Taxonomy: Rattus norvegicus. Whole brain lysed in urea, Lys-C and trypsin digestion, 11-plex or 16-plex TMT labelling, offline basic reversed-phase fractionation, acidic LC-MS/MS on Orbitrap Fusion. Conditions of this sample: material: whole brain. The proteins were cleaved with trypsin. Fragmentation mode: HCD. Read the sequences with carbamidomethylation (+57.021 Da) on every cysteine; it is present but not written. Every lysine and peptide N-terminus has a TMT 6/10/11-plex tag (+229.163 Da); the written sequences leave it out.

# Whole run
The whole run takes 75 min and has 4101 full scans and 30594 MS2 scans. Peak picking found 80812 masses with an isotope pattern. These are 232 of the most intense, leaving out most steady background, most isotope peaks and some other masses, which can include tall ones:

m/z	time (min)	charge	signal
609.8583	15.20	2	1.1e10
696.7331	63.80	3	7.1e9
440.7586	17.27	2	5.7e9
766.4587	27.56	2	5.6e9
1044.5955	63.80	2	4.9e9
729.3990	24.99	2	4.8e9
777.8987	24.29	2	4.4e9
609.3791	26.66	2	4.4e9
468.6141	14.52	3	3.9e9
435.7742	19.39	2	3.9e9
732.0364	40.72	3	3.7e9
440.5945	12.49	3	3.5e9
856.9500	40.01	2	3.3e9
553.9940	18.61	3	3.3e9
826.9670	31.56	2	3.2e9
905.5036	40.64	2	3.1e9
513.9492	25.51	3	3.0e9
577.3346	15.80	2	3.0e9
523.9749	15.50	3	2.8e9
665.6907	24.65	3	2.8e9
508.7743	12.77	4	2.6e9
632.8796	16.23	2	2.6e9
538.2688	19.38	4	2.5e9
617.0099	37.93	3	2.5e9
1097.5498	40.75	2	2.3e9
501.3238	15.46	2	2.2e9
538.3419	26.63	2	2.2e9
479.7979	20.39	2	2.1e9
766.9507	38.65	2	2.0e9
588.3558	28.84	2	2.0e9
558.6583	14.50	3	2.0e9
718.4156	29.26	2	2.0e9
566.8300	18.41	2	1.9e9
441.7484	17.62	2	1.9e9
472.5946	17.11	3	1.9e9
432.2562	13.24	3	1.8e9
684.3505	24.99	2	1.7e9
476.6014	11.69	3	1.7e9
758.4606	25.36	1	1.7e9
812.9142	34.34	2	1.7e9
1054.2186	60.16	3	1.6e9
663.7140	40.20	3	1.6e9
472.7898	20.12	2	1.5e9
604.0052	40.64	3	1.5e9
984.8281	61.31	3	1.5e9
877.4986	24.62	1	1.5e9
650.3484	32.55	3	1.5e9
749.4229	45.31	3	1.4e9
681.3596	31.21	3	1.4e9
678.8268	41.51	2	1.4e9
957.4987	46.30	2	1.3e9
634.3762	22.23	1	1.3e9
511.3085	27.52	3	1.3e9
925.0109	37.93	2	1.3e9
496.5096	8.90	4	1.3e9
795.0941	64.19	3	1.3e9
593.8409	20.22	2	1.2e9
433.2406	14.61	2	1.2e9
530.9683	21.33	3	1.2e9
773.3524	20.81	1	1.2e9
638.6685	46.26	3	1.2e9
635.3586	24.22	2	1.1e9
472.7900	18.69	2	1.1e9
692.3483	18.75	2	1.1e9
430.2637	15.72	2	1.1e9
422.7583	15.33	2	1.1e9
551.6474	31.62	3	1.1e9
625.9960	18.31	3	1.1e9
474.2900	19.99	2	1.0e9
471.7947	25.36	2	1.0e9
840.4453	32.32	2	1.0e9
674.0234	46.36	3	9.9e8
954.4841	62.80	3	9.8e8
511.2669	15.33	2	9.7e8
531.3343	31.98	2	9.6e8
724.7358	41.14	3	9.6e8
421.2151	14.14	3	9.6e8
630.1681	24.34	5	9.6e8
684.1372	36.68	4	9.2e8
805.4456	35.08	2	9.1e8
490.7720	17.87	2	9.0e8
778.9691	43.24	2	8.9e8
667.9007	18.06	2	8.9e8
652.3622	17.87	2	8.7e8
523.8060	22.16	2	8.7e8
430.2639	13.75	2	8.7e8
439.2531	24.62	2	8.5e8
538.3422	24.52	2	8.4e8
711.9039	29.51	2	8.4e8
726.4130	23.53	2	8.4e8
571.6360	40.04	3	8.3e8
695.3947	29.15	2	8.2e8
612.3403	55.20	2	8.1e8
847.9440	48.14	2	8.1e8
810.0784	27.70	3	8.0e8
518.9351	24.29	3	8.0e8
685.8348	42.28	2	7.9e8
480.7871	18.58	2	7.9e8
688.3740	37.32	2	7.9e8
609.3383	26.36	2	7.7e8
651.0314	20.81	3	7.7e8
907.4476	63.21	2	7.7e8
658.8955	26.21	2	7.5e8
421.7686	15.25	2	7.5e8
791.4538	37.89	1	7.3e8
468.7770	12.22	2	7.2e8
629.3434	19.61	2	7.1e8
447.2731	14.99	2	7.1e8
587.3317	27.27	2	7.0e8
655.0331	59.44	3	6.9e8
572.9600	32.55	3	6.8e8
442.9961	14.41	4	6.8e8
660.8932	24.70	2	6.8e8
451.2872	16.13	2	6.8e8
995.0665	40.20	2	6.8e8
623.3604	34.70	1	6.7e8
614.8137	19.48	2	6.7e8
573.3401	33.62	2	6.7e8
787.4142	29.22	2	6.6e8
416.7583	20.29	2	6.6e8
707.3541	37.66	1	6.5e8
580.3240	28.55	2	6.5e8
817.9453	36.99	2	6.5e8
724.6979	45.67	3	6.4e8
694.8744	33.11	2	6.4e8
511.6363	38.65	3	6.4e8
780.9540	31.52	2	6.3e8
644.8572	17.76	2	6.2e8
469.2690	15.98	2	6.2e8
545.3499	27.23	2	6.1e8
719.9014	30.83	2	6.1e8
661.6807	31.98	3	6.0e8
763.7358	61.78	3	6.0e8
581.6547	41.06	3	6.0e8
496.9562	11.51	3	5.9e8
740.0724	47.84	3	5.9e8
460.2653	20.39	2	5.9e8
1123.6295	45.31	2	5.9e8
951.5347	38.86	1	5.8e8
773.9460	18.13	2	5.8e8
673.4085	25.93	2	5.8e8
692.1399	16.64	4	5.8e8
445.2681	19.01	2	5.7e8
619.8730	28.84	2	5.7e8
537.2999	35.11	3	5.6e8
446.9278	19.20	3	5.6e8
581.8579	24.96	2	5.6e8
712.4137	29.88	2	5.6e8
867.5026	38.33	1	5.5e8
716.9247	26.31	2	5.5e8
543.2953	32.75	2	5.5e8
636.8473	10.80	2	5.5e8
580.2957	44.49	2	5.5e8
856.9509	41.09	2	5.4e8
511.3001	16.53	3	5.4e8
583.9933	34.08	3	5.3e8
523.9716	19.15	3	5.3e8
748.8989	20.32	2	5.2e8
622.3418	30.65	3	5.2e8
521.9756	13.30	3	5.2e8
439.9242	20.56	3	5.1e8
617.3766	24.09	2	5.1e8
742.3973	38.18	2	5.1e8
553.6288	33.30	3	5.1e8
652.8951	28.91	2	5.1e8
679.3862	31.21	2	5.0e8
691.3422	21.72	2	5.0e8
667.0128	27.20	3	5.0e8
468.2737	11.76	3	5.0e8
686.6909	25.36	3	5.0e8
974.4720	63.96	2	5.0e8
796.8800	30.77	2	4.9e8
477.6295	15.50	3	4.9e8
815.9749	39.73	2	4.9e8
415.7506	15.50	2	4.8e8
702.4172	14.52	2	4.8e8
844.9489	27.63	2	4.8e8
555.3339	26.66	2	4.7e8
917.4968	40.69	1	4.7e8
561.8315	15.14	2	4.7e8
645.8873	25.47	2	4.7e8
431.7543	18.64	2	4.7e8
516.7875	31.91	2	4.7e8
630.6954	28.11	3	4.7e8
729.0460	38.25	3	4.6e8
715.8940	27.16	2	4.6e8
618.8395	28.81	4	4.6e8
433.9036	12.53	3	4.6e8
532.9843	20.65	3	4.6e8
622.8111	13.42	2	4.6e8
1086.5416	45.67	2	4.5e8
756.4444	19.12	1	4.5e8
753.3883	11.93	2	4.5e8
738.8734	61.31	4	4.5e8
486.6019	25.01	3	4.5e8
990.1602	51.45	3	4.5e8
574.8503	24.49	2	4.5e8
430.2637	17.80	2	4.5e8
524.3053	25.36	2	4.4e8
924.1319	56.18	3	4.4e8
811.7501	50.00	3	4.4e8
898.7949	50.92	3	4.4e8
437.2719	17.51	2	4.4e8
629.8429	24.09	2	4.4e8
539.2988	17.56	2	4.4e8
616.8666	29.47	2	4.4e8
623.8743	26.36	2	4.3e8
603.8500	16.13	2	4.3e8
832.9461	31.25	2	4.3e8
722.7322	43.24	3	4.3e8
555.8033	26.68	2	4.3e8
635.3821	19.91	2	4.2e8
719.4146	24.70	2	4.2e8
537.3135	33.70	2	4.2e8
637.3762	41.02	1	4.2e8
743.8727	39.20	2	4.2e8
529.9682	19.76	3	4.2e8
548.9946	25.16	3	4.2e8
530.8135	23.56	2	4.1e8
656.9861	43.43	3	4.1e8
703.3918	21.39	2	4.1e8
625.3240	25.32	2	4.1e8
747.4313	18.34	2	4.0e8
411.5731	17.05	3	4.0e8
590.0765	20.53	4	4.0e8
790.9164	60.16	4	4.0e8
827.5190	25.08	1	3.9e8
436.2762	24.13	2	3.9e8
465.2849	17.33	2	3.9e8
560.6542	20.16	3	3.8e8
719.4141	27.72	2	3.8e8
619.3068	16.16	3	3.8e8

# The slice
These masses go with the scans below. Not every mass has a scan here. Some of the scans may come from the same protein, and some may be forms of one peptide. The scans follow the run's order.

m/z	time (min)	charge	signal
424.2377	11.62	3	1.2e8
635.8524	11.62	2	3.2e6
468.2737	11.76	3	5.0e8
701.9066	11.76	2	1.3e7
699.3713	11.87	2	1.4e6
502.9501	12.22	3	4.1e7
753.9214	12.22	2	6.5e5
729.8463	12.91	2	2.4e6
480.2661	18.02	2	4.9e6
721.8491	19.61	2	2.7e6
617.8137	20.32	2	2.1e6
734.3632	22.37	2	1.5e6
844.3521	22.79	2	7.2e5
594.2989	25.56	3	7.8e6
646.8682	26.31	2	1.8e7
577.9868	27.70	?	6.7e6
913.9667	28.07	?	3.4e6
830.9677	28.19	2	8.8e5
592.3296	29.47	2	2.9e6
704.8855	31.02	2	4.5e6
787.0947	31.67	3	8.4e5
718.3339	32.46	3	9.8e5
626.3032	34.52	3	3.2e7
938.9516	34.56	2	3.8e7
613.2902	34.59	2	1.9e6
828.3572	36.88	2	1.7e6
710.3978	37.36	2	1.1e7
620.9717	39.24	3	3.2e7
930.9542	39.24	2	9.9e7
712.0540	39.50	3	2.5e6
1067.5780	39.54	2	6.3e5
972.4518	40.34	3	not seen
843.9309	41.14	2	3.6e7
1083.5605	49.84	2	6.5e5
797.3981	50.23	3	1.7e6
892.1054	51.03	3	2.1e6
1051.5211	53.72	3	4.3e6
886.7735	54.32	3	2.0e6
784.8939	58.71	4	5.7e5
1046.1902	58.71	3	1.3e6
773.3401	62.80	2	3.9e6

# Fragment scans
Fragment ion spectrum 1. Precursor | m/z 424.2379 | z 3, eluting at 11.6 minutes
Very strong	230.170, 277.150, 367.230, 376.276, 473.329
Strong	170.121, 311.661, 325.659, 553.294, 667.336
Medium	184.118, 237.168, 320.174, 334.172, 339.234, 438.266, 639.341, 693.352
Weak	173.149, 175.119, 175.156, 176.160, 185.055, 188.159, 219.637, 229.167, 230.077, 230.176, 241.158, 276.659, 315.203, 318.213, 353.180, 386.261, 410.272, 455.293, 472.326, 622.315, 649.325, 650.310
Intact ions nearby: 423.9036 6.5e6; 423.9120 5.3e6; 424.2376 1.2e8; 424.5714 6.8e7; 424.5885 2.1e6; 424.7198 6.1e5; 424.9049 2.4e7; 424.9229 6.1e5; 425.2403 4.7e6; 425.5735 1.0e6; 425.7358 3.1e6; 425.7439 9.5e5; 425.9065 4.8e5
Matched peaks: {"y(1) +K": 376.276, "y(2) +P": 473.329, "y(2)²⁺": 237.168, "b(1) +H": 367.230, "b(1)²⁺": 184.118, "b(2) +A": 438.266, "b(2)²⁺": 219.637, "b(3) +D": 553.294, "b(3)²⁺": 277.150, "b(4) +N": 667.336, "b(4)²⁺": 334.172, "b(4)-H2O": 649.325, "b(4)-NH3": 650.310, "b(4)-NH3²⁺": 325.659, "a(1)": 339.234, "a(2)": 410.272, "a(4)": 639.341, "internal DN": 230.077, "whole tag": 230.170}
Peptide candidates:
1) HADNMPK (99%)
Protein: Nck-associated protein 1 (Nckap1, P55161)

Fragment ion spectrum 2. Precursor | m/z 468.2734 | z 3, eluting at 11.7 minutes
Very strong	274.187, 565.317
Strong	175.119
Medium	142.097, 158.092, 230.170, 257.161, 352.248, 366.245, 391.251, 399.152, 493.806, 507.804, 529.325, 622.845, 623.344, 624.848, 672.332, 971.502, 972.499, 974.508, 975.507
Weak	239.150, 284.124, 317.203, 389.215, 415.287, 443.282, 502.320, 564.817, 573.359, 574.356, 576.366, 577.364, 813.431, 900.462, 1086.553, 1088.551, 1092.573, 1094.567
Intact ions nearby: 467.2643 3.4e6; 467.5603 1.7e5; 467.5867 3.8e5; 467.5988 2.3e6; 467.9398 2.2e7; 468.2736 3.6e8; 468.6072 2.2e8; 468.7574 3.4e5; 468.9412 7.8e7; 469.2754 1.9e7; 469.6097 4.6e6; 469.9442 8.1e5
Matched peaks: {"y(1) +R": 175.119, "y(2) +V": 274.187, "y(3) +D": 389.215, "y(6) +PGE": 672.332, "b(1) +S": 317.203, "b(3)²⁺ +GK": 366.245, "b(5)²⁺ +PG": 443.282, "b(6)²⁺ +E": 507.804, "b(7)²⁺ +D": 565.317, "y(1)-NH3": 158.092, "y(2)-NH3": 257.161, "internal PGE": 284.124, "internal PGED": 399.152, "internal GK": 415.287, "whole tag": 230.170}
Peptide candidates:
1) SGKPGEDVR (99%)
Protein: Succinyl-CoA:3-ketoacid coenzyme A transferase 1, mitochondrial (Oxct1, B2GV06)

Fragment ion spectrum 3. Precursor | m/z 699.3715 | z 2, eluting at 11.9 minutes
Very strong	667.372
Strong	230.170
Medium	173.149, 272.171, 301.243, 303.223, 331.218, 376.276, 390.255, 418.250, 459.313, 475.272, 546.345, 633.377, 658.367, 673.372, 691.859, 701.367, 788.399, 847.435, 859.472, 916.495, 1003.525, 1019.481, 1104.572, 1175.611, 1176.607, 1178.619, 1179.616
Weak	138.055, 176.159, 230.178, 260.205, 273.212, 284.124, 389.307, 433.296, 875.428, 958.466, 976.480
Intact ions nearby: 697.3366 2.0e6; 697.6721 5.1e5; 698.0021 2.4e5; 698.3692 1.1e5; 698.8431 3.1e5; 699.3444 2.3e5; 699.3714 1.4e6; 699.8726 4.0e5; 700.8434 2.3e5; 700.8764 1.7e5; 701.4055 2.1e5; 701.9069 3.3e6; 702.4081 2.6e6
Matched peaks: {"y(1) +K": 376.276, "b(1) +T": 331.218, "b(2) +S": 418.250, "b(3) +G": 475.272, "b(5) +PE": 701.367, "b(6) +S": 788.399, "b(7) +S": 875.428, "y(2)-CH4SO": 459.313, "y(3)-CH4SO": 546.345, "y(4)-CH4SO": 633.377, "y(6)-CH4SO": 859.472, "y(7)-CH4SO": 916.495, "y(8)-CH4SO": 1003.525, "b(8)-CH4SO": 958.466, "a(1)": 303.223, "a(2)": 390.255, "a(5)": 673.372, "a(7)": 847.435, "prec-CH4SO²⁺": 667.372, "whole tag": 230.170}
Peptide candidates:
1) TSGPESSM(ox)K (99%)
Protein: Pogo transposable element derived with ZNF domain (Pogz, A0ABK0LDR4)

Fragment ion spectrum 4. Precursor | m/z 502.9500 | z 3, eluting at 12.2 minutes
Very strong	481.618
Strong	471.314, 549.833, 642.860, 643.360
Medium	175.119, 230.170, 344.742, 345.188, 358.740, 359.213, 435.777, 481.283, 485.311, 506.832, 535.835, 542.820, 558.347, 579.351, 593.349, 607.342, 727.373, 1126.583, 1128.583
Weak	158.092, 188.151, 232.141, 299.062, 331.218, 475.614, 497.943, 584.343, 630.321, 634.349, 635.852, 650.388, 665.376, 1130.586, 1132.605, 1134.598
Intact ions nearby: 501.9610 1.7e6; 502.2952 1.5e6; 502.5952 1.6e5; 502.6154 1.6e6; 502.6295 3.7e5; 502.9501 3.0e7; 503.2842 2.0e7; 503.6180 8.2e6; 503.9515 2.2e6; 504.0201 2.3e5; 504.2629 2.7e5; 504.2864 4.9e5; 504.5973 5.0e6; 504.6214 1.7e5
Matched peaks: {"y(1) +R": 175.119, "b(1) +E": 359.213, "b(2)²⁺ +K": 358.740, "b(4)²⁺ +PG": 435.777, "b(5)²⁺ +V": 485.311, "b(6)²⁺ +E": 549.833, "b(7)²⁺ +S": 593.349, "y(1)-NH3": 158.092, "y(3)-CH4SO": 345.188, "y(6)-CH4SO": 630.321, "y(7)-CH4SO": 727.373, "b(7)-H2O²⁺": 584.343, "a(1)": 331.218, "prec-CH4SO³⁺": 481.618, "whole tag": 230.170}
Peptide candidates:
1) EKPGVESM(ox)R (99%)
Protein: Nck-associated protein 1 (Nckap1, P55161)

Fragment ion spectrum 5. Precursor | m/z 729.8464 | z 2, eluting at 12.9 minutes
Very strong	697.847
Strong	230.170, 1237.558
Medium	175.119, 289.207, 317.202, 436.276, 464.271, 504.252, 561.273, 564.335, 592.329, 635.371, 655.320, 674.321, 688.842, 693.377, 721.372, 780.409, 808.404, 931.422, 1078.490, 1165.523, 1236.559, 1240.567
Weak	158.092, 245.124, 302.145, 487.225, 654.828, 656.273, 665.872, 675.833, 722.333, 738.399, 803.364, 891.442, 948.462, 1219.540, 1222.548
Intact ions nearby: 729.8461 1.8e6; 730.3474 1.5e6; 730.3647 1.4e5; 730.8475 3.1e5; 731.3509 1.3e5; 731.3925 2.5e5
Matched peaks: {"y(1) +R": 175.119, "y(5)": 504.252, "b(1) +S": 317.202, "b(2) +F": 464.271, "b(3) +Q": 592.329, "b(4) +E": 721.372, "b(5) +S": 808.404, "y(1)-NH3": 158.092, "y(2)-NH3": 245.124, "y(3)-NH3": 302.145, "y(5)-NH3": 487.225, "y(7)-CH4SO": 674.321, "y(8)-CH4SO": 803.364, "y(9)-CH4SO": 931.422, "y(10)-CH4SO": 1078.490, "b(6)-CH4SO": 891.442, "b(7)-CH4SO": 948.462, "a(1)": 289.207, "a(2)": 436.276, "a(3)": 564.335, "a(4)": 693.377, "a(5)": 780.409, "prec-CH4SO²⁺": 697.847, "whole tag": 230.170}
Peptide candidates:
1) SFQESM(ox)GQGSR (99%)
Protein: Prickle planar cell polarity protein 2 (Prickle2, A0ABK0LLG8)

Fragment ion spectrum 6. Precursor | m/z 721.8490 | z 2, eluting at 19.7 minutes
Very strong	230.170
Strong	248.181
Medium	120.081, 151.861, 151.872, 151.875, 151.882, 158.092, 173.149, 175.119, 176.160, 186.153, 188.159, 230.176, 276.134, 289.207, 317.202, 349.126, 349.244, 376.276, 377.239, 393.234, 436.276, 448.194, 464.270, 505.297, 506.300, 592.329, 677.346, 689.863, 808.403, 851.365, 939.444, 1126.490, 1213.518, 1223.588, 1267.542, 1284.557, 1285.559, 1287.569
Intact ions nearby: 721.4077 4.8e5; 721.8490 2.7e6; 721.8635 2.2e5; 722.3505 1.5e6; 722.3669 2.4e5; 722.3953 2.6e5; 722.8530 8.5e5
Relative to scan 5, this peptide measures about 15.99 Da lighter. Shared peaks include that scan's b(1), b(2), b(3), b(5) and y(1).
Matched peaks: {"y(1) +R": 175.119, "y(8)": 851.365, "y(10) +FQ": 1126.490, "b(1) +S": 317.202, "b(2) +F": 464.270, "b(3) +Q": 592.329, "b(5) +ES": 808.403, "b(6) +M": 939.444, "y(1)-NH3": 158.092, "a(1)": 289.207, "a(2)": 436.276, "imm F": 120.081, "whole tag": 230.170}
Peptide candidates:
1) SFQESMGQGSR (99%)
Protein: Prickle planar cell polarity protein 2 (Prickle2, A0ABK0LLG8)

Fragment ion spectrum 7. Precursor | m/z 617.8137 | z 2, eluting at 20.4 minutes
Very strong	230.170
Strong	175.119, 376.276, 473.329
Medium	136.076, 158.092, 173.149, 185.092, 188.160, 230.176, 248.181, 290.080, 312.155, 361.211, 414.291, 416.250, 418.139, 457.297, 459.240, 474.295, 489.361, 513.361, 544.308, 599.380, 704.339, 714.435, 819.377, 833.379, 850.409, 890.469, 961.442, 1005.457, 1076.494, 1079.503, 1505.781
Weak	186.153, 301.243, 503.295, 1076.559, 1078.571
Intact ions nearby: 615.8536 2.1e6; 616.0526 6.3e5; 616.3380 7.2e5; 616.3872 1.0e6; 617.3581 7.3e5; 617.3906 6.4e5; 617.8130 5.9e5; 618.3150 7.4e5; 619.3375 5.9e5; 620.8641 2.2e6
Matched peaks: {"y(1) +R": 175.119, "y(6)": 819.377, "b(1) +W": 416.250, "b(2) +Q": 544.308, "b(3) +C": 704.339, "b(4) +E": 833.379, "b(5) +Q": 961.442, "y(1)-NH3": 158.092, "internal QCE": 418.139, "whole tag": 230.170}
Peptide candidates:
1) WQCEQVR (85%)
Protein: SIN3 transcription regulator family member B (Sin3b, A0ABK0LBX2)

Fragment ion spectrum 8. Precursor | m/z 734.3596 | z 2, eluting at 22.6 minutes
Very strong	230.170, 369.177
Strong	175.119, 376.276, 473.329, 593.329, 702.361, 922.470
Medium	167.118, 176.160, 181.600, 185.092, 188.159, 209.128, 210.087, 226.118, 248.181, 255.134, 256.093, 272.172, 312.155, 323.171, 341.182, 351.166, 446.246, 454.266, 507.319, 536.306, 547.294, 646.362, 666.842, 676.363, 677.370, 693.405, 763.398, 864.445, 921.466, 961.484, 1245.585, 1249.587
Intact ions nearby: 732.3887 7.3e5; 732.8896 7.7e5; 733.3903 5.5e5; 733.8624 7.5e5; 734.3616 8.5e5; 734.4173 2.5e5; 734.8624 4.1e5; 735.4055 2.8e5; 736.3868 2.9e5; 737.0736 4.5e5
Matched peaks: {"y(1) +R": 175.119, "b(2) +SE": 446.246, "b(3) +T": 547.294, "b(4) +V": 646.362, "b(6) +WE": 961.484, "prec-CH4SO²⁺": 702.361, "whole tag": 230.170}
Peptide candidates:
1) SETVWENM(ox)AR (90%)
Protein: Intraflagellar transport protein 140 homolog (Ift140, F1LY69)

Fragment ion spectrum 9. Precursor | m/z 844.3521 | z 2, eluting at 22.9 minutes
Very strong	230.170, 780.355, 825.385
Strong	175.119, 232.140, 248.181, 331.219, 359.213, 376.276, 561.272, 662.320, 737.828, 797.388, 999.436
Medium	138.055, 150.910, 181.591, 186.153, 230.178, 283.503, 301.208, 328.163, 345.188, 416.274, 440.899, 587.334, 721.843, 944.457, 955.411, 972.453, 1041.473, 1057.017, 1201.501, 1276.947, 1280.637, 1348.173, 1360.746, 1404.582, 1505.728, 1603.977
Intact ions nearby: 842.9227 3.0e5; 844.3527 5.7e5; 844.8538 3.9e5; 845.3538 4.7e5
Matched peaks: {"y(1) +R": 175.119, "b(1) +E": 359.213, "b(3) +SD": 561.272, "b(4) +T": 662.320, "b(5) +Y": 825.385, "b(6) +F": 972.453, "y(3)-CH4SO": 345.188, "a(1)": 331.219, "a(5)": 797.388, "a(6)": 944.457, "whole tag": 230.170}
Peptide candidates:
1) ESDTYFCM(ox)SM(ox)R (99%)
Protein: Peptidylglycine alpha-amidating monooxygenase (Pam, P14925)

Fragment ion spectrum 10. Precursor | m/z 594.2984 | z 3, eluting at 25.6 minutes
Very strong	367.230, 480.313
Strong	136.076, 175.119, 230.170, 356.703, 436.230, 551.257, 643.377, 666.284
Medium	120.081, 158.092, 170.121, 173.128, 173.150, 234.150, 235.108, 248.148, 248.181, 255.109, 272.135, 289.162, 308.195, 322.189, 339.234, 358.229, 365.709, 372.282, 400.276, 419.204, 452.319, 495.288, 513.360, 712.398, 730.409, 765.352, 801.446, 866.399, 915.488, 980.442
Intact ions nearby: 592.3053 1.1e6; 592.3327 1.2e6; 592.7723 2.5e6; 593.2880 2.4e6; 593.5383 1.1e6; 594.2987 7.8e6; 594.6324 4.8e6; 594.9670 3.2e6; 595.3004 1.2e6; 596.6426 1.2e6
Matched peaks: {"y(1) +R": 175.119, "y(2) +N": 289.162, "y(3) +F": 436.230, "y(4) +D": 551.257, "y(5) +D": 666.284, "y(6) +V": 765.352, "y(7) +T": 866.399, "y(8) +N": 980.442, "b(1) +H": 367.230, "b(2) +L": 480.313, "b(3) +Y": 643.377, "b(3)²⁺": 322.189, "b(4) +S": 730.409, "b(4)²⁺": 365.709, "b(5) +A": 801.446, "b(6) +N": 915.488, "y(1)-NH3": 158.092, "y(2)-NH3": 272.135, "y(3)-NH3": 419.204, "b(4)-H2O": 712.398, "b(4)-H2O²⁺": 356.703, "a(1)": 339.234, "a(2)": 452.319, "imm F": 120.081, "imm Y": 136.076, "whole tag": 230.170}
Peptide candidates:
1) HLYSANTVDDFNR (99%)
Protein: A-type potassium channel modulatory protein DPP6 (Dpp6, P46101)

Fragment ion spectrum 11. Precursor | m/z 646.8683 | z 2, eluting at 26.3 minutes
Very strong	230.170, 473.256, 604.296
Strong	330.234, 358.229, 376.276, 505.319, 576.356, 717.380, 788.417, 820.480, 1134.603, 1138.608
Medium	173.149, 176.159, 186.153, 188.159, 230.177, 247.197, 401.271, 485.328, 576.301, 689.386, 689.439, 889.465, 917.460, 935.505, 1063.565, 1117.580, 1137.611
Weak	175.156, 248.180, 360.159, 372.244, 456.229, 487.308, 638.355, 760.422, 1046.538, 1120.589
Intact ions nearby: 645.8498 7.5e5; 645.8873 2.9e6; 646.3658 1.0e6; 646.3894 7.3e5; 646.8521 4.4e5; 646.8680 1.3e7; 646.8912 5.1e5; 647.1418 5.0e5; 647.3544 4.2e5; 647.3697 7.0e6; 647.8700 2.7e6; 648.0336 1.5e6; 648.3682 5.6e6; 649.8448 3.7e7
Matched peaks: {"y(1) +K": 376.276, "y(2) +E": 505.319, "y(3) +A": 576.356, "y(4) +L": 689.439, "y(5) +M": 820.480, "y(6) +D": 935.505, "b(1) +Q": 358.229, "b(2) +D": 473.256, "b(3) +M": 604.296, "b(4) +L": 717.380, "b(5) +A": 788.417, "b(6) +E": 917.460, "y(2)-H2O": 487.308, "b(2)-NH3": 456.229, "a(1)": 330.234, "a(3)": 576.301, "a(4)": 689.386, "a(5)": 760.422, "a(6)": 889.465, "prec-NH3²⁺": 638.355, "internal DML": 360.159, "whole tag": 230.170}
Peptide candidates:
1) QDMLAEK (99%)
Protein: Guanine nucleotide-binding protein G(olf) subunit alpha (Gnal, P38406)

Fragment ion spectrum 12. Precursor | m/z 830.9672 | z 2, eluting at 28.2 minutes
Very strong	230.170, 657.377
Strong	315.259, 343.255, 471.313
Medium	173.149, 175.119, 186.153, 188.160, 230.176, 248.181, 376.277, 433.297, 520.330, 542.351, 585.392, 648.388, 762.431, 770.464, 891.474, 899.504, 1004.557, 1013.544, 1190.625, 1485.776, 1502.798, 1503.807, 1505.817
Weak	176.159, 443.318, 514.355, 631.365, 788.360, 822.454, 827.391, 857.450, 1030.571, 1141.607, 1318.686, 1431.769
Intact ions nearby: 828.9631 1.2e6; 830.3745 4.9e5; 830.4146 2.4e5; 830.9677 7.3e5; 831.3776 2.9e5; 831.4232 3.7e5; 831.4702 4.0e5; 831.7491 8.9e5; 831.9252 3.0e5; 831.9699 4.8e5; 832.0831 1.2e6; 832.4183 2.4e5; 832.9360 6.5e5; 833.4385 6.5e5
Matched peaks: {"y(1) +K": 376.277, "y(2) +G": 433.297, "y(3) +S": 520.330, "y(4) +Q": 648.388, "y(5) +N": 762.431, "y(6) +E": 891.474, "y(7) +I": 1004.557, "y(9) +AD": 1190.625, "y(10) +Q": 1318.686, "b(1) +L": 343.255, "b(2) +Q": 471.313, "b(3) +A": 542.351, "b(4) +D": 657.377, "b(5) +I": 770.464, "b(6) +E": 899.504, "b(7) +N": 1013.544, "b(8) +Q": 1141.607, "y(4)-NH3": 631.365, "a(1)": 315.259, "a(2)": 443.318, "a(3)": 514.355, "prec-NH3²⁺": 822.454, "whole tag": 230.170}
Peptide candidates:
1) LQADIENQSGK (99%)
Protein: Arrestin domain-containing protein 1 (Arrdc1, B0BNL6)

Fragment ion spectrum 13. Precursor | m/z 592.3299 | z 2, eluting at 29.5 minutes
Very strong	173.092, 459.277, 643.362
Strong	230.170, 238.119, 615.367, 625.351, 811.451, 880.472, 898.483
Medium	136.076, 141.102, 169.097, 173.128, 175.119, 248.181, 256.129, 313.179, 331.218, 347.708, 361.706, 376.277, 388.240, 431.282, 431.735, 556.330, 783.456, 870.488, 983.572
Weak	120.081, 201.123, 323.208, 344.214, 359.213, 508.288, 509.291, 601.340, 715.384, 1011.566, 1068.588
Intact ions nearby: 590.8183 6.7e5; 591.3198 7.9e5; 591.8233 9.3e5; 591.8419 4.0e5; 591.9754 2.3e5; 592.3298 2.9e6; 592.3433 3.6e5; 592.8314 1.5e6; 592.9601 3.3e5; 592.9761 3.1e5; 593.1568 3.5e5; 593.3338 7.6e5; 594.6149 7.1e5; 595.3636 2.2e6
Matched peaks: {"y(2) +GP": 173.092, "b(1) +T": 331.218, "b(2) +G": 388.240, "b(3) +A": 459.277, "b(4) +P": 556.330, "b(5) +S": 643.362, "b(7) +PA": 811.451, "b(8) +S": 898.483, "b(9) +L": 1011.566, "b(10) +G": 1068.588, "b(5)-H2O": 625.351, "b(8)-H2O": 880.472, "a(3)": 431.282, "a(5)": 615.367, "a(7)": 783.456, "a(8)": 870.488, "a(9)": 983.572, "internal AP-CO": 141.102, "internal AP": 169.097, "internal SL-CO": 173.128, "internal SL": 201.123, "internal APS-H2O": 238.119, "internal APS": 256.129, "whole tag": 230.170}
Peptide candidates:
1) TGAPSPASLGP (99%)
Protein: Microtubule-associated serine/threonine-protein kinase 1 (Mast1, Q810W7)

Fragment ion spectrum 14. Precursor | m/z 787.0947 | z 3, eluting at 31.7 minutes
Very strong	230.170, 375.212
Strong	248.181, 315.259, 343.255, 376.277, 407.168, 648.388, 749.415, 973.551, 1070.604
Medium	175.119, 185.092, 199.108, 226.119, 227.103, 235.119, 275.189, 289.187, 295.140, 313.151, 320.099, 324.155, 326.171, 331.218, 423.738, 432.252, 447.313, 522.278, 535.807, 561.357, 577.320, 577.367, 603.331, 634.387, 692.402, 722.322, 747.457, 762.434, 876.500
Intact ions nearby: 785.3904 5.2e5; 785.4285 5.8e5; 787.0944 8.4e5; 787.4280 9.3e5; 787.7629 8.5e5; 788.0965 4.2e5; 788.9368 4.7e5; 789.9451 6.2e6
Matched peaks: {"y(1) +K": 376.277, "y(2) +A": 447.313, "y(3) +N": 561.357, "y(4) +S": 648.388, "y(5) +V": 747.457, "y(6) +E": 876.500, "y(7) +P": 973.551, "y(8) +P": 1070.604, "y(8)²⁺": 535.807, "b(1) +I": 343.255, "b(3) +PH": 577.367, "b(3)²⁺": 289.187, "b(4) +G": 634.387, "b(5) +D": 749.415, "b(5)²⁺": 375.212, "b(6)²⁺ +P": 423.738, "b(8)-H2O²⁺": 522.278, "a(1)": 315.259, "internal PE-CO": 199.108, "internal PQ": 226.119, "internal PE": 227.103, "internal PH": 235.119, "internal PQS-H2O": 295.140, "internal PQS": 313.151, "internal PPE": 324.155, "internal LDP": 326.171, "internal PHGD": 407.168, "whole tag": 230.170}
Peptide candidates:
1) IPHGDPQSLDPPEVSNAK (99%)
Protein: A-type potassium channel modulatory protein DPP6 (Dpp6, P46101)

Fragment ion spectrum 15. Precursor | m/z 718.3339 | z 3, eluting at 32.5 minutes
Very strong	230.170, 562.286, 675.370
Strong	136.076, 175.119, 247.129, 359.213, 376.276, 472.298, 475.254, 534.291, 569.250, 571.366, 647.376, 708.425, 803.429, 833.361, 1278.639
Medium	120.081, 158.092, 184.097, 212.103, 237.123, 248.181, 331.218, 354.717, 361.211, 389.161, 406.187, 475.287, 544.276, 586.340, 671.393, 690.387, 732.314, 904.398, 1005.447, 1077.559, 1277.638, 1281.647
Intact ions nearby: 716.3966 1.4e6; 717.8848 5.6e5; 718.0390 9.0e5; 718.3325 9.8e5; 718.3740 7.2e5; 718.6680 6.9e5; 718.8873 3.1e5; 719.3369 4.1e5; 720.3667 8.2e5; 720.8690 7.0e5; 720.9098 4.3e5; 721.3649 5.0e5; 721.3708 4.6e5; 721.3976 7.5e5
Matched peaks: {"y(1) +R": 175.119, "y(3) +CA": 406.187, "y(4) +Y": 569.250, "y(5) +Y": 732.314, "y(6) +T": 833.361, "y(7) +A": 904.398, "y(8) +T": 1005.447, "b(1) +M": 361.211, "b(2) +N": 475.254, "b(3) +S": 562.286, "b(4) +L": 675.370, "b(5) +Q": 803.429, "y(1)-NH3": 158.092, "y(3)-NH3": 389.161, "b(3)-H2O": 544.276, "a(3)": 534.291, "a(4)": 647.376, "imm Y": 136.076, "whole tag": 230.170}
Peptide candidates:
1) MNSLQTEDTATYYCAR (99%)
Protein: Ig-like domain-containing protein (A0ABK0M649)

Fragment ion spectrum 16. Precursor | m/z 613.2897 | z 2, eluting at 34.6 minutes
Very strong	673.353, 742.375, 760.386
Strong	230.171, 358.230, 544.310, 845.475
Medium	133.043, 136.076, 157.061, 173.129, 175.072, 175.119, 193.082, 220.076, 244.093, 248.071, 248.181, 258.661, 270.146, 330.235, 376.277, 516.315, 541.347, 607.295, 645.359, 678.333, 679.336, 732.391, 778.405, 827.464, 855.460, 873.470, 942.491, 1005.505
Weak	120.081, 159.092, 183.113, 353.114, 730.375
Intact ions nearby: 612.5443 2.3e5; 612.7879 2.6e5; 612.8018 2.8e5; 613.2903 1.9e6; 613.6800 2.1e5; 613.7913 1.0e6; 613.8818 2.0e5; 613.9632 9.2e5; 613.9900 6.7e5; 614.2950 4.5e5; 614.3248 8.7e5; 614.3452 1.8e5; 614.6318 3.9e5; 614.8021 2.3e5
Matched peaks: {"y(2) +SS": 193.082, "y(3) +C": 353.114, "b(1) +Q": 358.230, "b(2) +W": 544.310, "b(3) +E": 673.353, "b(4) +S": 760.386, "b(5) +L": 873.470, "y(2)-H2O": 175.072, "b(4)-H2O": 742.375, "b(5)-H2O": 855.460, "a(1)": 330.235, "a(2)": 516.315, "a(3)": 645.359, "a(4)": 732.391, "a(5)": 845.475, "internal CS-CO": 220.076, "internal CS": 248.071, "imm C(cam)": 133.043, "imm W": 159.092, "whole tag": 230.171}
Peptide candidates:
1) QWESLCSS (99%)
Protein: Zc3hc1 protein (Zc3hc1, B2RYM6)

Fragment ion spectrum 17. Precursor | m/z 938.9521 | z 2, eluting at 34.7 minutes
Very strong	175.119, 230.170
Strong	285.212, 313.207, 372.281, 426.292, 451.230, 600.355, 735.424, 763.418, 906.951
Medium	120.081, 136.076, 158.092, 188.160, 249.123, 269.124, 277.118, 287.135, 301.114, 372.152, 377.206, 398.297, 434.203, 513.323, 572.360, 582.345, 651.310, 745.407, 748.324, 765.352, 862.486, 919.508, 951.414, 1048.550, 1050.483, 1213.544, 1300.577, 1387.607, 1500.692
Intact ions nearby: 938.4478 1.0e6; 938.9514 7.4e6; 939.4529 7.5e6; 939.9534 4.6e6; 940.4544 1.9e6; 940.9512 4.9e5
Matched peaks: {"y(1) +R": 175.119, "y(3) +FE": 451.230, "y(5) +AE": 651.310, "y(6) +N": 765.352, "y(8) +GE": 951.414, "y(9) +V": 1050.483, "y(10) +Y": 1213.544, "y(11) +S": 1300.577, "y(12) +S": 1387.607, "y(13) +I": 1500.692, "b(1) +M(ox)": 377.206, "y(1)-NH3": 158.092, "y(2)-NH3": 287.135, "y(3)-NH3": 434.203, "y(6)-NH3": 748.324, "b(2)-CH4SO": 426.292, "b(3)-CH4SO": 513.323, "b(4)-CH4SO": 600.355, "b(5)-CH4SO": 763.418, "b(6)-CH4SO": 862.486, "b(7)-CH4SO": 919.508, "b(8)-CH4SO": 1048.550, "prec-CH4SO²⁺": 906.951, "internal GEN": 301.114, "internal GENA": 372.152, "imm F": 120.081, "imm Y": 136.076, "whole tag": 230.170}
Peptide candidates:
1) M(ox)ISSYVGENAEFER (99%)
Protein: Succinyl-CoA:3-ketoacid coenzyme A transferase 1, mitochondrial (Oxct1, B2GV06)

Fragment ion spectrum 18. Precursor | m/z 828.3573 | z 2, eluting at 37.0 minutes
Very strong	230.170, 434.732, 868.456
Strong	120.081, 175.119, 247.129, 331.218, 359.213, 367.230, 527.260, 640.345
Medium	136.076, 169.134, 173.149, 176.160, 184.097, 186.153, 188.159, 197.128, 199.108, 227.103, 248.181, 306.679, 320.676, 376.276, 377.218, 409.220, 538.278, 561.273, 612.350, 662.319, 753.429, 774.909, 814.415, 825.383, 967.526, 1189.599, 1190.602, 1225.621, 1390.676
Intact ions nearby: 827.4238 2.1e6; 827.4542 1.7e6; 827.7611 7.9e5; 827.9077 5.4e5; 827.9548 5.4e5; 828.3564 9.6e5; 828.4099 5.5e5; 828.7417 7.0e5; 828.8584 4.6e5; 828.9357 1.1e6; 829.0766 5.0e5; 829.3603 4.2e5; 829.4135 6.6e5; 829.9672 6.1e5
Compared with scan 9, the neutral mass is about 31.99 Da lighter. Shared peaks include scan 9's b(1), b(3), b(4), b(5) and y(1).
Matched peaks: {"y(1) +R": 175.119, "b(1) +E": 359.213, "b(3) +SD": 561.273, "b(4) +T": 662.319, "b(5) +Y": 825.383, "a(1)": 331.218, "imm F": 120.081, "imm Y": 136.076, "whole tag": 230.170}
Peptide candidates:
1) ESDTYFCMSMR (99%)
Protein: Peptidylglycine alpha-amidating monooxygenase (Pam, P14925)

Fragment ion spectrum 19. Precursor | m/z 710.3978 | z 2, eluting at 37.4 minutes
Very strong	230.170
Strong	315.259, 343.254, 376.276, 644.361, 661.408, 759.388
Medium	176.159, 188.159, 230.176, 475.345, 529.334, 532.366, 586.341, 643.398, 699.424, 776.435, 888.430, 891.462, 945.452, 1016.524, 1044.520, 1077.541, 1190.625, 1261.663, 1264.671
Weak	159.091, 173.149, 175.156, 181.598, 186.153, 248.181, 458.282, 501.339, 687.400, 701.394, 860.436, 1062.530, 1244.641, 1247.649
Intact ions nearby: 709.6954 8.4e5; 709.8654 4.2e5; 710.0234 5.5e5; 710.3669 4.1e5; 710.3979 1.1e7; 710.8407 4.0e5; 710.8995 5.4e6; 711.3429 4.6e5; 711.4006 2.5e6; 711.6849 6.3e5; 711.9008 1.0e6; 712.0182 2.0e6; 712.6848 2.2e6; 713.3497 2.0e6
Matched peaks: {"y(1) +K": 376.276, "y(2) +V": 475.345, "y(3) +G": 532.366, "y(4) +E": 661.408, "y(5) +D": 776.435, "y(6) +D": 891.462, "y(7) +W": 1077.541, "b(1) +L": 343.254, "b(2) +W": 529.334, "b(3) +D": 644.361, "b(4) +D": 759.388, "b(5) +E": 888.430, "b(6) +G": 945.452, "b(7) +V": 1044.520, "y(4)-H2O": 643.398, "a(1)": 315.259, "a(2)": 501.339, "a(5)": 860.436, "a(7)": 1016.524, "prec-H2O²⁺": 701.394, "imm W": 159.091, "whole tag": 230.170}
Peptide candidates:
1) LWDDEGVK (99%)
Protein: Guanine nucleotide-binding protein G(olf) subunit alpha (Gnal, P38406)

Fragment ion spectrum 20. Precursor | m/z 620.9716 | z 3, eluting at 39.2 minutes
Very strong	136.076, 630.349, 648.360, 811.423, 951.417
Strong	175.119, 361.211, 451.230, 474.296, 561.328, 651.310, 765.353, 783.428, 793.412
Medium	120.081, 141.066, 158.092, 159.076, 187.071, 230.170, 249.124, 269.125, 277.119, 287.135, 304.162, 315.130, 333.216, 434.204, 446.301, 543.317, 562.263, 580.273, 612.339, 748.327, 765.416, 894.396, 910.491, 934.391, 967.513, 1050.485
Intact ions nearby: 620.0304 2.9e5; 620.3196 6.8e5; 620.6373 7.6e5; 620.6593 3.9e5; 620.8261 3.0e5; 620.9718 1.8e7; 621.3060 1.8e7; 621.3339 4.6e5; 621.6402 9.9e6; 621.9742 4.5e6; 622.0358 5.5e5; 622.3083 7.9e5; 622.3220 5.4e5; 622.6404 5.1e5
Against scan 17, this peptide measures about 16.00 Da lighter. The peaks in common include scan 17's y(1), y(3), y(5), y(6), y(8) and y(9). Moved by the same mass: scan 17's b(1) to 361.211.
Matched peaks: {"y(1) +R": 175.119, "y(2) +E": 304.162, "y(3) +F": 451.230, "y(4) +E": 580.273, "y(5) +A": 651.310, "y(6) +N": 765.353, "y(7) +E": 894.396, "y(8) +G": 951.417, "y(9) +V": 1050.485, "b(1) +M": 361.211, "b(2) +I": 474.296, "b(3) +S": 561.328, "b(4) +S": 648.360, "b(5) +Y": 811.423, "b(6) +V": 910.491, "b(7) +G": 967.513, "y(1)-NH3": 158.092, "y(2)-NH3": 287.135, "y(3)-NH3": 434.204, "y(4)-H2O": 562.263, "y(6)-NH3": 748.327, "y(8)-NH3": 934.391, "b(3)-H2O": 543.317, "b(4)-H2O": 630.349, "b(5)-H2O": 793.412, "a(1)": 333.216, "a(2)": 446.301, "a(5)": 783.428, "internal GE-CO": 159.076, "internal GE": 187.071, "internal EF-CO": 249.124, "internal EF": 277.119, "internal ENA": 315.130, "imm F": 120.081, "imm Y": 136.076, "whole tag": 230.170}
Peptide candidates:
1) MISSYVGENAEFER (99%)
Protein: Succinyl-CoA:3-ketoacid coenzyme A transferase 1, mitochondrial (Oxct1, B2GV06)

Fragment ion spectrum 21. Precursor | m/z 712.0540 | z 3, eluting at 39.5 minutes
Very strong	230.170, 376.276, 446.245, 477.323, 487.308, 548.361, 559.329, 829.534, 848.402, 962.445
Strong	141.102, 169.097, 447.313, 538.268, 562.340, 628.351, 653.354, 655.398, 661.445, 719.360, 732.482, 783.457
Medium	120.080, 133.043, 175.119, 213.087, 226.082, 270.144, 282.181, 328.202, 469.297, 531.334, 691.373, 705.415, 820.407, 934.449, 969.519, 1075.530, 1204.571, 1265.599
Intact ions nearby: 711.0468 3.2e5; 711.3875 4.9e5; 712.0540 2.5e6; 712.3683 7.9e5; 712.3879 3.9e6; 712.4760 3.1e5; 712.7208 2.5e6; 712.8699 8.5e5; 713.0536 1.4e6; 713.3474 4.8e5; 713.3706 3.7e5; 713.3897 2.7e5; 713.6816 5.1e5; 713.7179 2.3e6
Matched peaks: {"y(1) +K": 376.276, "y(2) +T": 477.323, "y(3) +A": 548.361, "y(4) +L": 661.445, "y(5) +A": 732.482, "y(6) +P": 829.534, "b(2) +SE": 446.245, "b(3) +L": 559.329, "b(4) +C": 719.360, "b(5) +E": 848.402, "b(6) +N": 962.445, "b(7) +L": 1075.530, "b(8) +E": 1204.571, "a(3)": 531.334, "a(5)": 820.407, "a(6)": 934.449, "internal PA-CO": 141.102, "internal PA": 169.097, "internal TPA": 270.144, "internal PAL": 282.181, "imm C(cam)": 133.043, "whole tag": 230.170}
Peptide candidates:
1) SELCENLETPALATK (99%)
Protein: Metabotropic glutamate receptor 4 (Grm4, P31423)

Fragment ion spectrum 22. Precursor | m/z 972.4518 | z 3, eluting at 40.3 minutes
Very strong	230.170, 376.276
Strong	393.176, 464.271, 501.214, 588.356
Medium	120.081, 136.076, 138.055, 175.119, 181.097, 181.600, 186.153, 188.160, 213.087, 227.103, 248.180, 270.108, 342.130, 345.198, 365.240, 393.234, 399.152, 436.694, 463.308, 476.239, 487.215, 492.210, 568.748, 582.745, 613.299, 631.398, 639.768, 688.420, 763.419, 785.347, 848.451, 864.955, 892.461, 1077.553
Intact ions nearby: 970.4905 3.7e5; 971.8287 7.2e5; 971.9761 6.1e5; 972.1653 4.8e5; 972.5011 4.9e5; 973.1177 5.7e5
Matched peaks: {"y(1) +K": 376.276, "y(4) +PGT": 631.398, "y(5) +G": 688.420, "y(6) +C": 848.451, "b(1) +D": 345.198, "b(2) +M": 476.239, "b(3) +H": 613.299, "b(5) +GD": 785.347, "b(5)²⁺": 393.176, "b(6)²⁺ +S": 436.694, "b(7)²⁺ +E": 501.214, "b(8)²⁺ +Y": 582.745, "b(9)²⁺ +N": 639.768, "b(7)-H2O²⁺": 492.210, "internal PD": 213.087, "internal GPD": 270.108, "imm F": 120.081, "imm Y": 136.076, "whole tag": 230.170}
Peptide candidates:
1) DMHGDSEYNIM(ox)FGPDICGPGTK (99%)
Protein: Calreticulin (Calr, P18418)

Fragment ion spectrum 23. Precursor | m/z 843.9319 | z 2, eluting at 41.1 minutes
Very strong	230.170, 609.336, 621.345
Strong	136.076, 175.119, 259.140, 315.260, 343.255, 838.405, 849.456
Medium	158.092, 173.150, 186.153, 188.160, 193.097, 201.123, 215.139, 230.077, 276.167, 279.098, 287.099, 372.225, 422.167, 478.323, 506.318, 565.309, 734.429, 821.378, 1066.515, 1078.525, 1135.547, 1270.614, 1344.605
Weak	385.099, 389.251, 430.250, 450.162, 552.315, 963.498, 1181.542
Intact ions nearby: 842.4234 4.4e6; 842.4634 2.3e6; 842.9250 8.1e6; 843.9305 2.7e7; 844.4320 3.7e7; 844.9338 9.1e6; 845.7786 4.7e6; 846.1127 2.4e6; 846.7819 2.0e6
Matched peaks: {"y(1) +R": 175.119, "y(2) +T": 276.167, "y(3) +I": 389.251, "y(4) +Y": 552.315, "y(5) +G": 609.336, "y(7) +ND": 838.405, "y(9) +LD": 1066.515, "y(10) +D": 1181.542, "y(11) +Y": 1344.605, "b(1) +L": 343.255, "b(2) +Y": 506.318, "b(3) +D": 621.345, "b(4) +L": 734.429, "b(5) +D": 849.456, "b(6) +N": 963.498, "b(7) +D": 1078.525, "b(8) +G": 1135.547, "y(1)-NH3": 158.092, "y(2)-NH3": 259.140, "y(3)-NH3": 372.225, "y(7)-NH3": 821.378, "a(1)": 315.260, "a(2)": 478.323, "internal IT": 215.139, "internal DN": 230.077, "internal YD": 279.098, "internal NDG": 287.099, "internal NDGY": 450.162, "imm Y": 136.076, "whole tag": 230.170}
Peptide candidates:
1) LYDLDNDGYITR (99%)
Protein: Neuronal calcium sensor 1 (Ncs1, P62168)

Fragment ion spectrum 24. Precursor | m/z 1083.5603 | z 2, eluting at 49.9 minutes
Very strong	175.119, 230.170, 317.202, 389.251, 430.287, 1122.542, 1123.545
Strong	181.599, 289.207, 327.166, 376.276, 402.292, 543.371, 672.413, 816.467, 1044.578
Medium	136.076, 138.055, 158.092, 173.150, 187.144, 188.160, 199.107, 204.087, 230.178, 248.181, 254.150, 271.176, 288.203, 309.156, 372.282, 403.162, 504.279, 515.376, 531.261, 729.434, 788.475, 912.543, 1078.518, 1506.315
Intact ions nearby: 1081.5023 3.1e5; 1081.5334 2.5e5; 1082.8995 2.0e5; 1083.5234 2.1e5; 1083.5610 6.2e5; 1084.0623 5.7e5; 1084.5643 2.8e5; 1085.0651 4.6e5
Matched peaks: {"y(1) +R": 175.119, "y(2) +L": 288.203, "y(3) +T": 389.251, "y(4) +D": 504.279, "y(9)": 1122.542, "b(1) +S": 317.202, "b(2) +L": 430.287, "b(3) +L": 543.371, "b(4) +E": 672.413, "b(5) +G": 729.434, "b(6) +S": 816.467, "b(8) +ID": 1044.578, "y(1)-NH3": 158.092, "y(2)-NH3": 271.176, "a(1)": 289.207, "a(2)": 402.292, "a(3)": 515.376, "a(6)": 788.475, "internal PT": 199.107, "internal PTQ-H2O": 309.156, "internal PTQ": 327.166, "imm Y": 136.076, "whole tag": 230.170, "y(9) iso1": 1123.545}
Peptide candidates:
1) SLLEGSIDPTQYEDTLR (99%)
Protein: SIN3 transcription regulator family member B (Sin3b, A0ABK0LBX2)

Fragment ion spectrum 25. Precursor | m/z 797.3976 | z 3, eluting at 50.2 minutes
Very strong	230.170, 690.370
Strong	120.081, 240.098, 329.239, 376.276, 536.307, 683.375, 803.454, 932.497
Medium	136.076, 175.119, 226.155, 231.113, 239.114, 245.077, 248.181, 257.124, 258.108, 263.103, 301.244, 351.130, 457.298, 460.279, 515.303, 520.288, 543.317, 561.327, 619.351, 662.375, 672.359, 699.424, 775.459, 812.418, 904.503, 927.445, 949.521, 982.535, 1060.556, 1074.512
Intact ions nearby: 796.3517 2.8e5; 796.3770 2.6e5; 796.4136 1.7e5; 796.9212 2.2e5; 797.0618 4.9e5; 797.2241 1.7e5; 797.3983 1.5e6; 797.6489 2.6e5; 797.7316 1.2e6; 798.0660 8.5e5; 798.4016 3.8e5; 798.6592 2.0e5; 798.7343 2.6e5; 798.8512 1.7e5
Matched peaks: {"y(1) +K": 376.276, "y(2) +C": 536.307, "y(3) +F": 683.375, "y(4) +E": 812.418, "y(5) +D": 927.445, "y(6) +F": 1074.512, "b(1) +V": 329.239, "b(2) +M": 460.279, "b(3) +T": 561.327, "b(4) +E": 690.370, "b(5) +L": 803.454, "b(6) +E": 932.497, "b(7) +Q": 1060.556, "b(3)-H2O": 543.317, "b(4)-H2O": 672.359, "a(1)": 301.244, "a(4)": 662.375, "a(5)": 775.459, "a(6)": 904.503, "internal EQ-H2O": 240.098, "internal DE": 245.077, "internal QQ": 257.124, "internal EQ": 258.108, "internal FD": 263.103, "imm F": 120.081, "whole tag": 230.170}
Peptide candidates:
1) VMTELEQQQFDEFCK (99%)
Protein: Small vasohibin-binding protein (Svbp, Q4KLG3)

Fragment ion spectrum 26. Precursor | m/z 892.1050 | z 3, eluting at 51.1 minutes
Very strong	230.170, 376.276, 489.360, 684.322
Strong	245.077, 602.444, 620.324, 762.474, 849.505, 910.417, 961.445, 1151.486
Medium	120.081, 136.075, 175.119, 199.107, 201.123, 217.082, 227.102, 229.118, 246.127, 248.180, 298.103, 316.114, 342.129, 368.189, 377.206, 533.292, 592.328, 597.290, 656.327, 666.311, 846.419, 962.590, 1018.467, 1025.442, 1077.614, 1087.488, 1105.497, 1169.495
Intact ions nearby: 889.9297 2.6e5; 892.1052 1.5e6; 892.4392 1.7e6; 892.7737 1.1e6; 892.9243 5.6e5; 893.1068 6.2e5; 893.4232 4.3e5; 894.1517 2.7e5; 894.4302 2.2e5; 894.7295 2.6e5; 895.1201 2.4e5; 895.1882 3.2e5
Matched peaks: {"y(1) +K": 376.276, "y(2) +L": 489.360, "y(3) +I": 602.444, "y(4) +C": 762.474, "y(5) +S": 849.505, "y(6) +L": 962.590, "y(7) +D": 1077.614, "b(1) +M(ox)": 377.206, "b(3) +YG": 597.290, "b(4) +S": 684.322, "b(6) +PE": 910.417, "b(7) +D": 1025.442, "b(9) +GS": 1169.495, "b(3)-CH4SO": 533.292, "b(4)-CH4SO": 620.324, "b(4)-H2O": 666.311, "b(6)-CH4SO": 846.419, "b(7)-CH4SO": 961.445, "b(8)-CH4SO": 1018.467, "b(9)-CH4SO": 1105.497, "b(9)-H2O": 1151.486, "a(4)": 656.327, "internal PE-CO": 199.107, "internal SI": 201.123, "internal ED-CO": 217.082, "internal PE": 227.102, "internal ID": 229.118, "internal ED": 245.077, "internal DEA-H2O": 298.103, "internal DEA": 316.114, "internal PED": 342.129, "imm Y": 136.075, "whole tag": 230.170}
Peptide candidates:
1) M(ox)YGSPEDGSIDEADLSCILK (99%)
Protein: Lysophosphatidylcholine acyltransferase 1 (Lpcat1, Q1HAQ0)

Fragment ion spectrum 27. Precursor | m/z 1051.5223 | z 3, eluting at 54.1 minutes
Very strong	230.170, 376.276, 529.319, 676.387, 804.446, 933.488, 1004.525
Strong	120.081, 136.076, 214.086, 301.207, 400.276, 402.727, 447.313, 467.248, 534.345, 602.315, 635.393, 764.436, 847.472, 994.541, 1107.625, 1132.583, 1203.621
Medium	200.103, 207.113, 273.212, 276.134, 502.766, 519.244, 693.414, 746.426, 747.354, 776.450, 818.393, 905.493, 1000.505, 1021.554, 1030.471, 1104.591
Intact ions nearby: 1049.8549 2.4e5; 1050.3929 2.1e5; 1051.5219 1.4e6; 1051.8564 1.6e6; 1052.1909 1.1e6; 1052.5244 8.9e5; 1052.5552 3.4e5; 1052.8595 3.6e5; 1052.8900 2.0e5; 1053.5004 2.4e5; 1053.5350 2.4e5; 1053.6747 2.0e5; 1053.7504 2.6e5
Matched peaks: {"y(1) +K": 376.276, "y(2) +A": 447.313, "y(3) +S": 534.345, "y(4) +T": 635.393, "y(5) +E": 764.436, "b(1) +A": 301.207, "b(2) +V": 400.276, "b(3) +E": 529.319, "b(4) +F": 676.387, "b(5) +Q": 804.446, "b(6) +E": 933.488, "b(7) +A": 1004.525, "b(8) +Q": 1132.583, "b(9) +A": 1203.621, "y(5)-H2O": 746.426, "y(6)-CH4SO": 847.472, "y(7)-CH4SO": 994.541, "y(8)-CH4SO": 1107.625, "a(1)": 273.212, "a(5)": 776.450, "a(6)": 905.493, "a(8)": 1104.591, "internal AQ": 200.103, "internal FQ": 276.134, "imm F": 120.081, "imm Y": 136.076, "whole tag": 230.170}
Peptide candidates:
1) AVEFQEAQAYADDNSLLFM(ox)ETSAK (99%)
Protein: small monomeric GTPase (Rab5c, F7ERX6)

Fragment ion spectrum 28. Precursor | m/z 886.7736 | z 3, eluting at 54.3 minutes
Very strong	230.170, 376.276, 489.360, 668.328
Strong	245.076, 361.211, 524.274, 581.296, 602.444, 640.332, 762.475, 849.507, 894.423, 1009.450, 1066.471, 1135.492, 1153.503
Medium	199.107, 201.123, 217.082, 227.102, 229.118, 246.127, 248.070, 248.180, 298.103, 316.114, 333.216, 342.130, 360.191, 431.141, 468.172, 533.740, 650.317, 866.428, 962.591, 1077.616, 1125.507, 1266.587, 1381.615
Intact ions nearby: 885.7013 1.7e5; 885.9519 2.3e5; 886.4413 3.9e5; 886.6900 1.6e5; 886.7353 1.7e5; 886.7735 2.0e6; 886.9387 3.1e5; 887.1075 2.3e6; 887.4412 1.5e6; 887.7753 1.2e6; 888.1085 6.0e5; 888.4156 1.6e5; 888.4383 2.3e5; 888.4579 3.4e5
Compared with scan 26, this peptide measures about 15.99 Da lighter. Recurring here: that scan's y(1), y(2), y(3), y(4), y(5), y(6) and y(7). Moved by the same mass: scan 26's b(1) to 361.211, b(3) to 581.296, b(4) to 668.328, b(6) to 894.423, b(7) to 1009.450.
Matched peaks: {"y(1) +K": 376.276, "y(2) +L": 489.360, "y(3) +I": 602.444, "y(4) +C": 762.475, "y(5) +S": 849.507, "y(6) +L": 962.591, "y(7) +D": 1077.616, "b(1) +M": 361.211, "b(2) +Y": 524.274, "b(3) +G": 581.296, "b(4) +S": 668.328, "b(6) +PE": 894.423, "b(7) +D": 1009.450, "b(8) +G": 1066.471, "b(9) +S": 1153.503, "b(10) +I": 1266.587, "b(11) +D": 1381.615, "b(4)-H2O": 650.317, "b(9)-H2O": 1135.492, "a(1)": 333.216, "a(4)": 640.332, "a(6)": 866.428, "a(9)": 1125.507, "internal PE-CO": 199.107, "internal SI": 201.123, "internal ED-CO": 217.082, "internal PE": 227.102, "internal ID": 229.118, "internal ED": 245.076, "internal SC": 248.070, "internal DEA-H2O": 298.103, "internal DEA": 316.114, "internal PED": 342.130, "internal DEAD": 431.141, "whole tag": 230.170}
Peptide candidates:
1) MYGSPEDGSIDEADLSCILK (99%)
Protein: Lysophosphatidylcholine acyltransferase 1 (Lpcat1, Q1HAQ0)

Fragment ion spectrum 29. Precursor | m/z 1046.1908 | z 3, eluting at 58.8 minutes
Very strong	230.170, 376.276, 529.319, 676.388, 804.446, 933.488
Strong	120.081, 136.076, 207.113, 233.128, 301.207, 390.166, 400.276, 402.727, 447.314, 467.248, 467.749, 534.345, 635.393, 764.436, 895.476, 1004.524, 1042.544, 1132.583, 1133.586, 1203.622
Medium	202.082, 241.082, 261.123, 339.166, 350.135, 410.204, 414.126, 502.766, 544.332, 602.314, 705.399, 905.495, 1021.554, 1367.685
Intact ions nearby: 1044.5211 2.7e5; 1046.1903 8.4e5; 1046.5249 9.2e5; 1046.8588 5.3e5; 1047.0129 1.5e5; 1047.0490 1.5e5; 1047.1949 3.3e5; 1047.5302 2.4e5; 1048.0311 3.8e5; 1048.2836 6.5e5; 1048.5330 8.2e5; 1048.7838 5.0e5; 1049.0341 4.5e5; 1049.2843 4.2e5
Relative to scan 27, this peptide measures about 15.99 Da lighter. Shared peaks include scan 27's b(7), b(8), b(9), y(1), y(2), y(3), y(4) and y(5).
Matched peaks: {"y(1) +K": 376.276, "y(2) +A": 447.314, "y(3) +S": 534.345, "y(4) +T": 635.393, "y(5) +E": 764.436, "y(6) +M": 895.476, "y(7) +F": 1042.544, "b(1) +A": 301.207, "b(2) +V": 400.276, "b(3) +E": 529.319, "b(4) +F": 676.388, "b(5) +Q": 804.446, "b(6) +E": 933.488, "b(7) +A": 1004.524, "b(8) +Q": 1132.583, "b(9) +A": 1203.622, "a(6)": 905.495, "internal NS": 202.082, "internal YAD": 350.135, "imm F": 120.081, "imm Y": 136.076, "whole tag": 230.170, "b(8) iso1": 1133.586}
Peptide candidates:
1) AVEFQEAQAYADDNSLLFMETSAK (99%)
Protein: small monomeric GTPase (Rab5c, F7ERX6)

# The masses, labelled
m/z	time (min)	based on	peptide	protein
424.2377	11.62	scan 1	HADNMPK	Nckap1
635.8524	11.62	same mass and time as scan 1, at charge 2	HADNMPK	Nckap1
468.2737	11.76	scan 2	SGKPGEDVR	Oxct1
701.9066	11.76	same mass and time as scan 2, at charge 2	SGKPGEDVR	Oxct1
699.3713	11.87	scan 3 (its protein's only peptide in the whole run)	TSGPESSM(ox)K	Pogz (rests on one peptide)
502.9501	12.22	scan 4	EKPGVESM(ox)R	Nckap1
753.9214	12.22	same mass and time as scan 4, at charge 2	EKPGVESM(ox)R	Nckap1
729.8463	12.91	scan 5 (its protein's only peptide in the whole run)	SFQESM(ox)GQGSR	Prickle2 (rests on one peptide)
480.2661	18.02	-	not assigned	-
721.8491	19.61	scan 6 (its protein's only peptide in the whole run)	SFQESMGQGSR	Prickle2 (rests on one peptide)
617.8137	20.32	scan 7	WQCEQVR	Sin3b
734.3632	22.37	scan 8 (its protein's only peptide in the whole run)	SETVWENM(ox)AR	Ift140 (rests on one peptide)
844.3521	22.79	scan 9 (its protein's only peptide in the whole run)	ESDTYFCM(ox)SM(ox)R	Pam (rests on one peptide)
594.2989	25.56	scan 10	HLYSANTVDDFNR	Dpp6
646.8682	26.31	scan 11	QDMLAEK	Gnal
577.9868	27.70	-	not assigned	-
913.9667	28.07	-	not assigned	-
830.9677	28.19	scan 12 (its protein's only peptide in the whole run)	LQADIENQSGK	Arrdc1 (rests on one peptide)
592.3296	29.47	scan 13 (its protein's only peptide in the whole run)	TGAPSPASLGP	Mast1 (rests on one peptide)
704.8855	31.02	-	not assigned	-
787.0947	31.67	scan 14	IPHGDPQSLDPPEVSNAK	Dpp6
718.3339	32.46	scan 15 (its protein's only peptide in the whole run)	MNSLQTEDTATYYCAR	Ig-like domain-containing protein (A0ABK0M649) (rests on one peptide)
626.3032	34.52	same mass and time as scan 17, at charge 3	M(ox)ISSYVGENAEFER	Oxct1
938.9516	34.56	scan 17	M(ox)ISSYVGENAEFER	Oxct1
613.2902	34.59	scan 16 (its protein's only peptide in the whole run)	QWESLCSS	Zc3hc1 (rests on one peptide)
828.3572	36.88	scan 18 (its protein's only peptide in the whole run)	ESDTYFCMSMR	Pam (rests on one peptide)
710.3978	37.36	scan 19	LWDDEGVK	Gnal
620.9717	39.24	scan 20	MISSYVGENAEFER	Oxct1
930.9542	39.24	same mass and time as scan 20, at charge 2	MISSYVGENAEFER	Oxct1
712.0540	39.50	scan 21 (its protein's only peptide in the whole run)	SELCENLETPALATK	Grm4 (rests on one peptide)
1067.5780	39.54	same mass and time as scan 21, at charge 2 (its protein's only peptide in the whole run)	SELCENLETPALATK	Grm4 (rests on one peptide)
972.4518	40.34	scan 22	DMHGDSEYNIM(ox)FGPDICGPGTK	Calr
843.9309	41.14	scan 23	LYDLDNDGYITR	Ncs1
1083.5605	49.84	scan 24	SLLEGSIDPTQYEDTLR	Sin3b
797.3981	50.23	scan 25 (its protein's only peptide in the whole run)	VMTELEQQQFDEFCK	Svbp (rests on one peptide)
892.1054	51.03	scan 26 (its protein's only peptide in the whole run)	M(ox)YGSPEDGSIDEADLSCILK	Lpcat1 (rests on one peptide)
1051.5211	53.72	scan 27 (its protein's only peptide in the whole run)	AVEFQEAQAYADDNSLLFM(ox)ETSAK	Rab5c (rests on one peptide)
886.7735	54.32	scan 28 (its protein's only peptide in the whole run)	MYGSPEDGSIDEADLSCILK	Lpcat1 (rests on one peptide)
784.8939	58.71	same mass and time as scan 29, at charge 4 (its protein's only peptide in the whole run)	AVEFQEAQAYADDNSLLFMETSAK	Rab5c (rests on one peptide)
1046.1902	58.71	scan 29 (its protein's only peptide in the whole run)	AVEFQEAQAYADDNSLLFMETSAK	Rab5c (rests on one peptide)
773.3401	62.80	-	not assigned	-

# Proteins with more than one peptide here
- Scans 1 and 4: 2 peptides of Nck-associated protein 1 (Nckap1, P55161). These scans cover residues 388-394 and 658-666 of its 1128 residues.
- Scans 2, 17 and 20: 2 peptides of Succinyl-CoA:3-ketoacid coenzyme A transferase 1, mitochondrial (Oxct1, B2GV06). These scans cover residues 111-124 and 294-302 of its 520 residues.
- Scans 7 and 24: 2 peptides of SIN3 transcription regulator family member B (Sin3b, A0ABK0LBX2). These scans cover residues 1175-1191 and 1343-1349 of its 1479 residues.
- Scans 10 and 14: 2 peptides of A-type potassium channel modulatory protein DPP6 (Dpp6, P46101). These scans cover residues 218-235 and 507-519 of its 859 residues.
- Scans 11 and 19: 2 peptides of Guanine nucleotide-binding protein G(olf) subunit alpha (Gnal, P38406). These scans cover residues 140-147 and 281-287 of its 381 residues.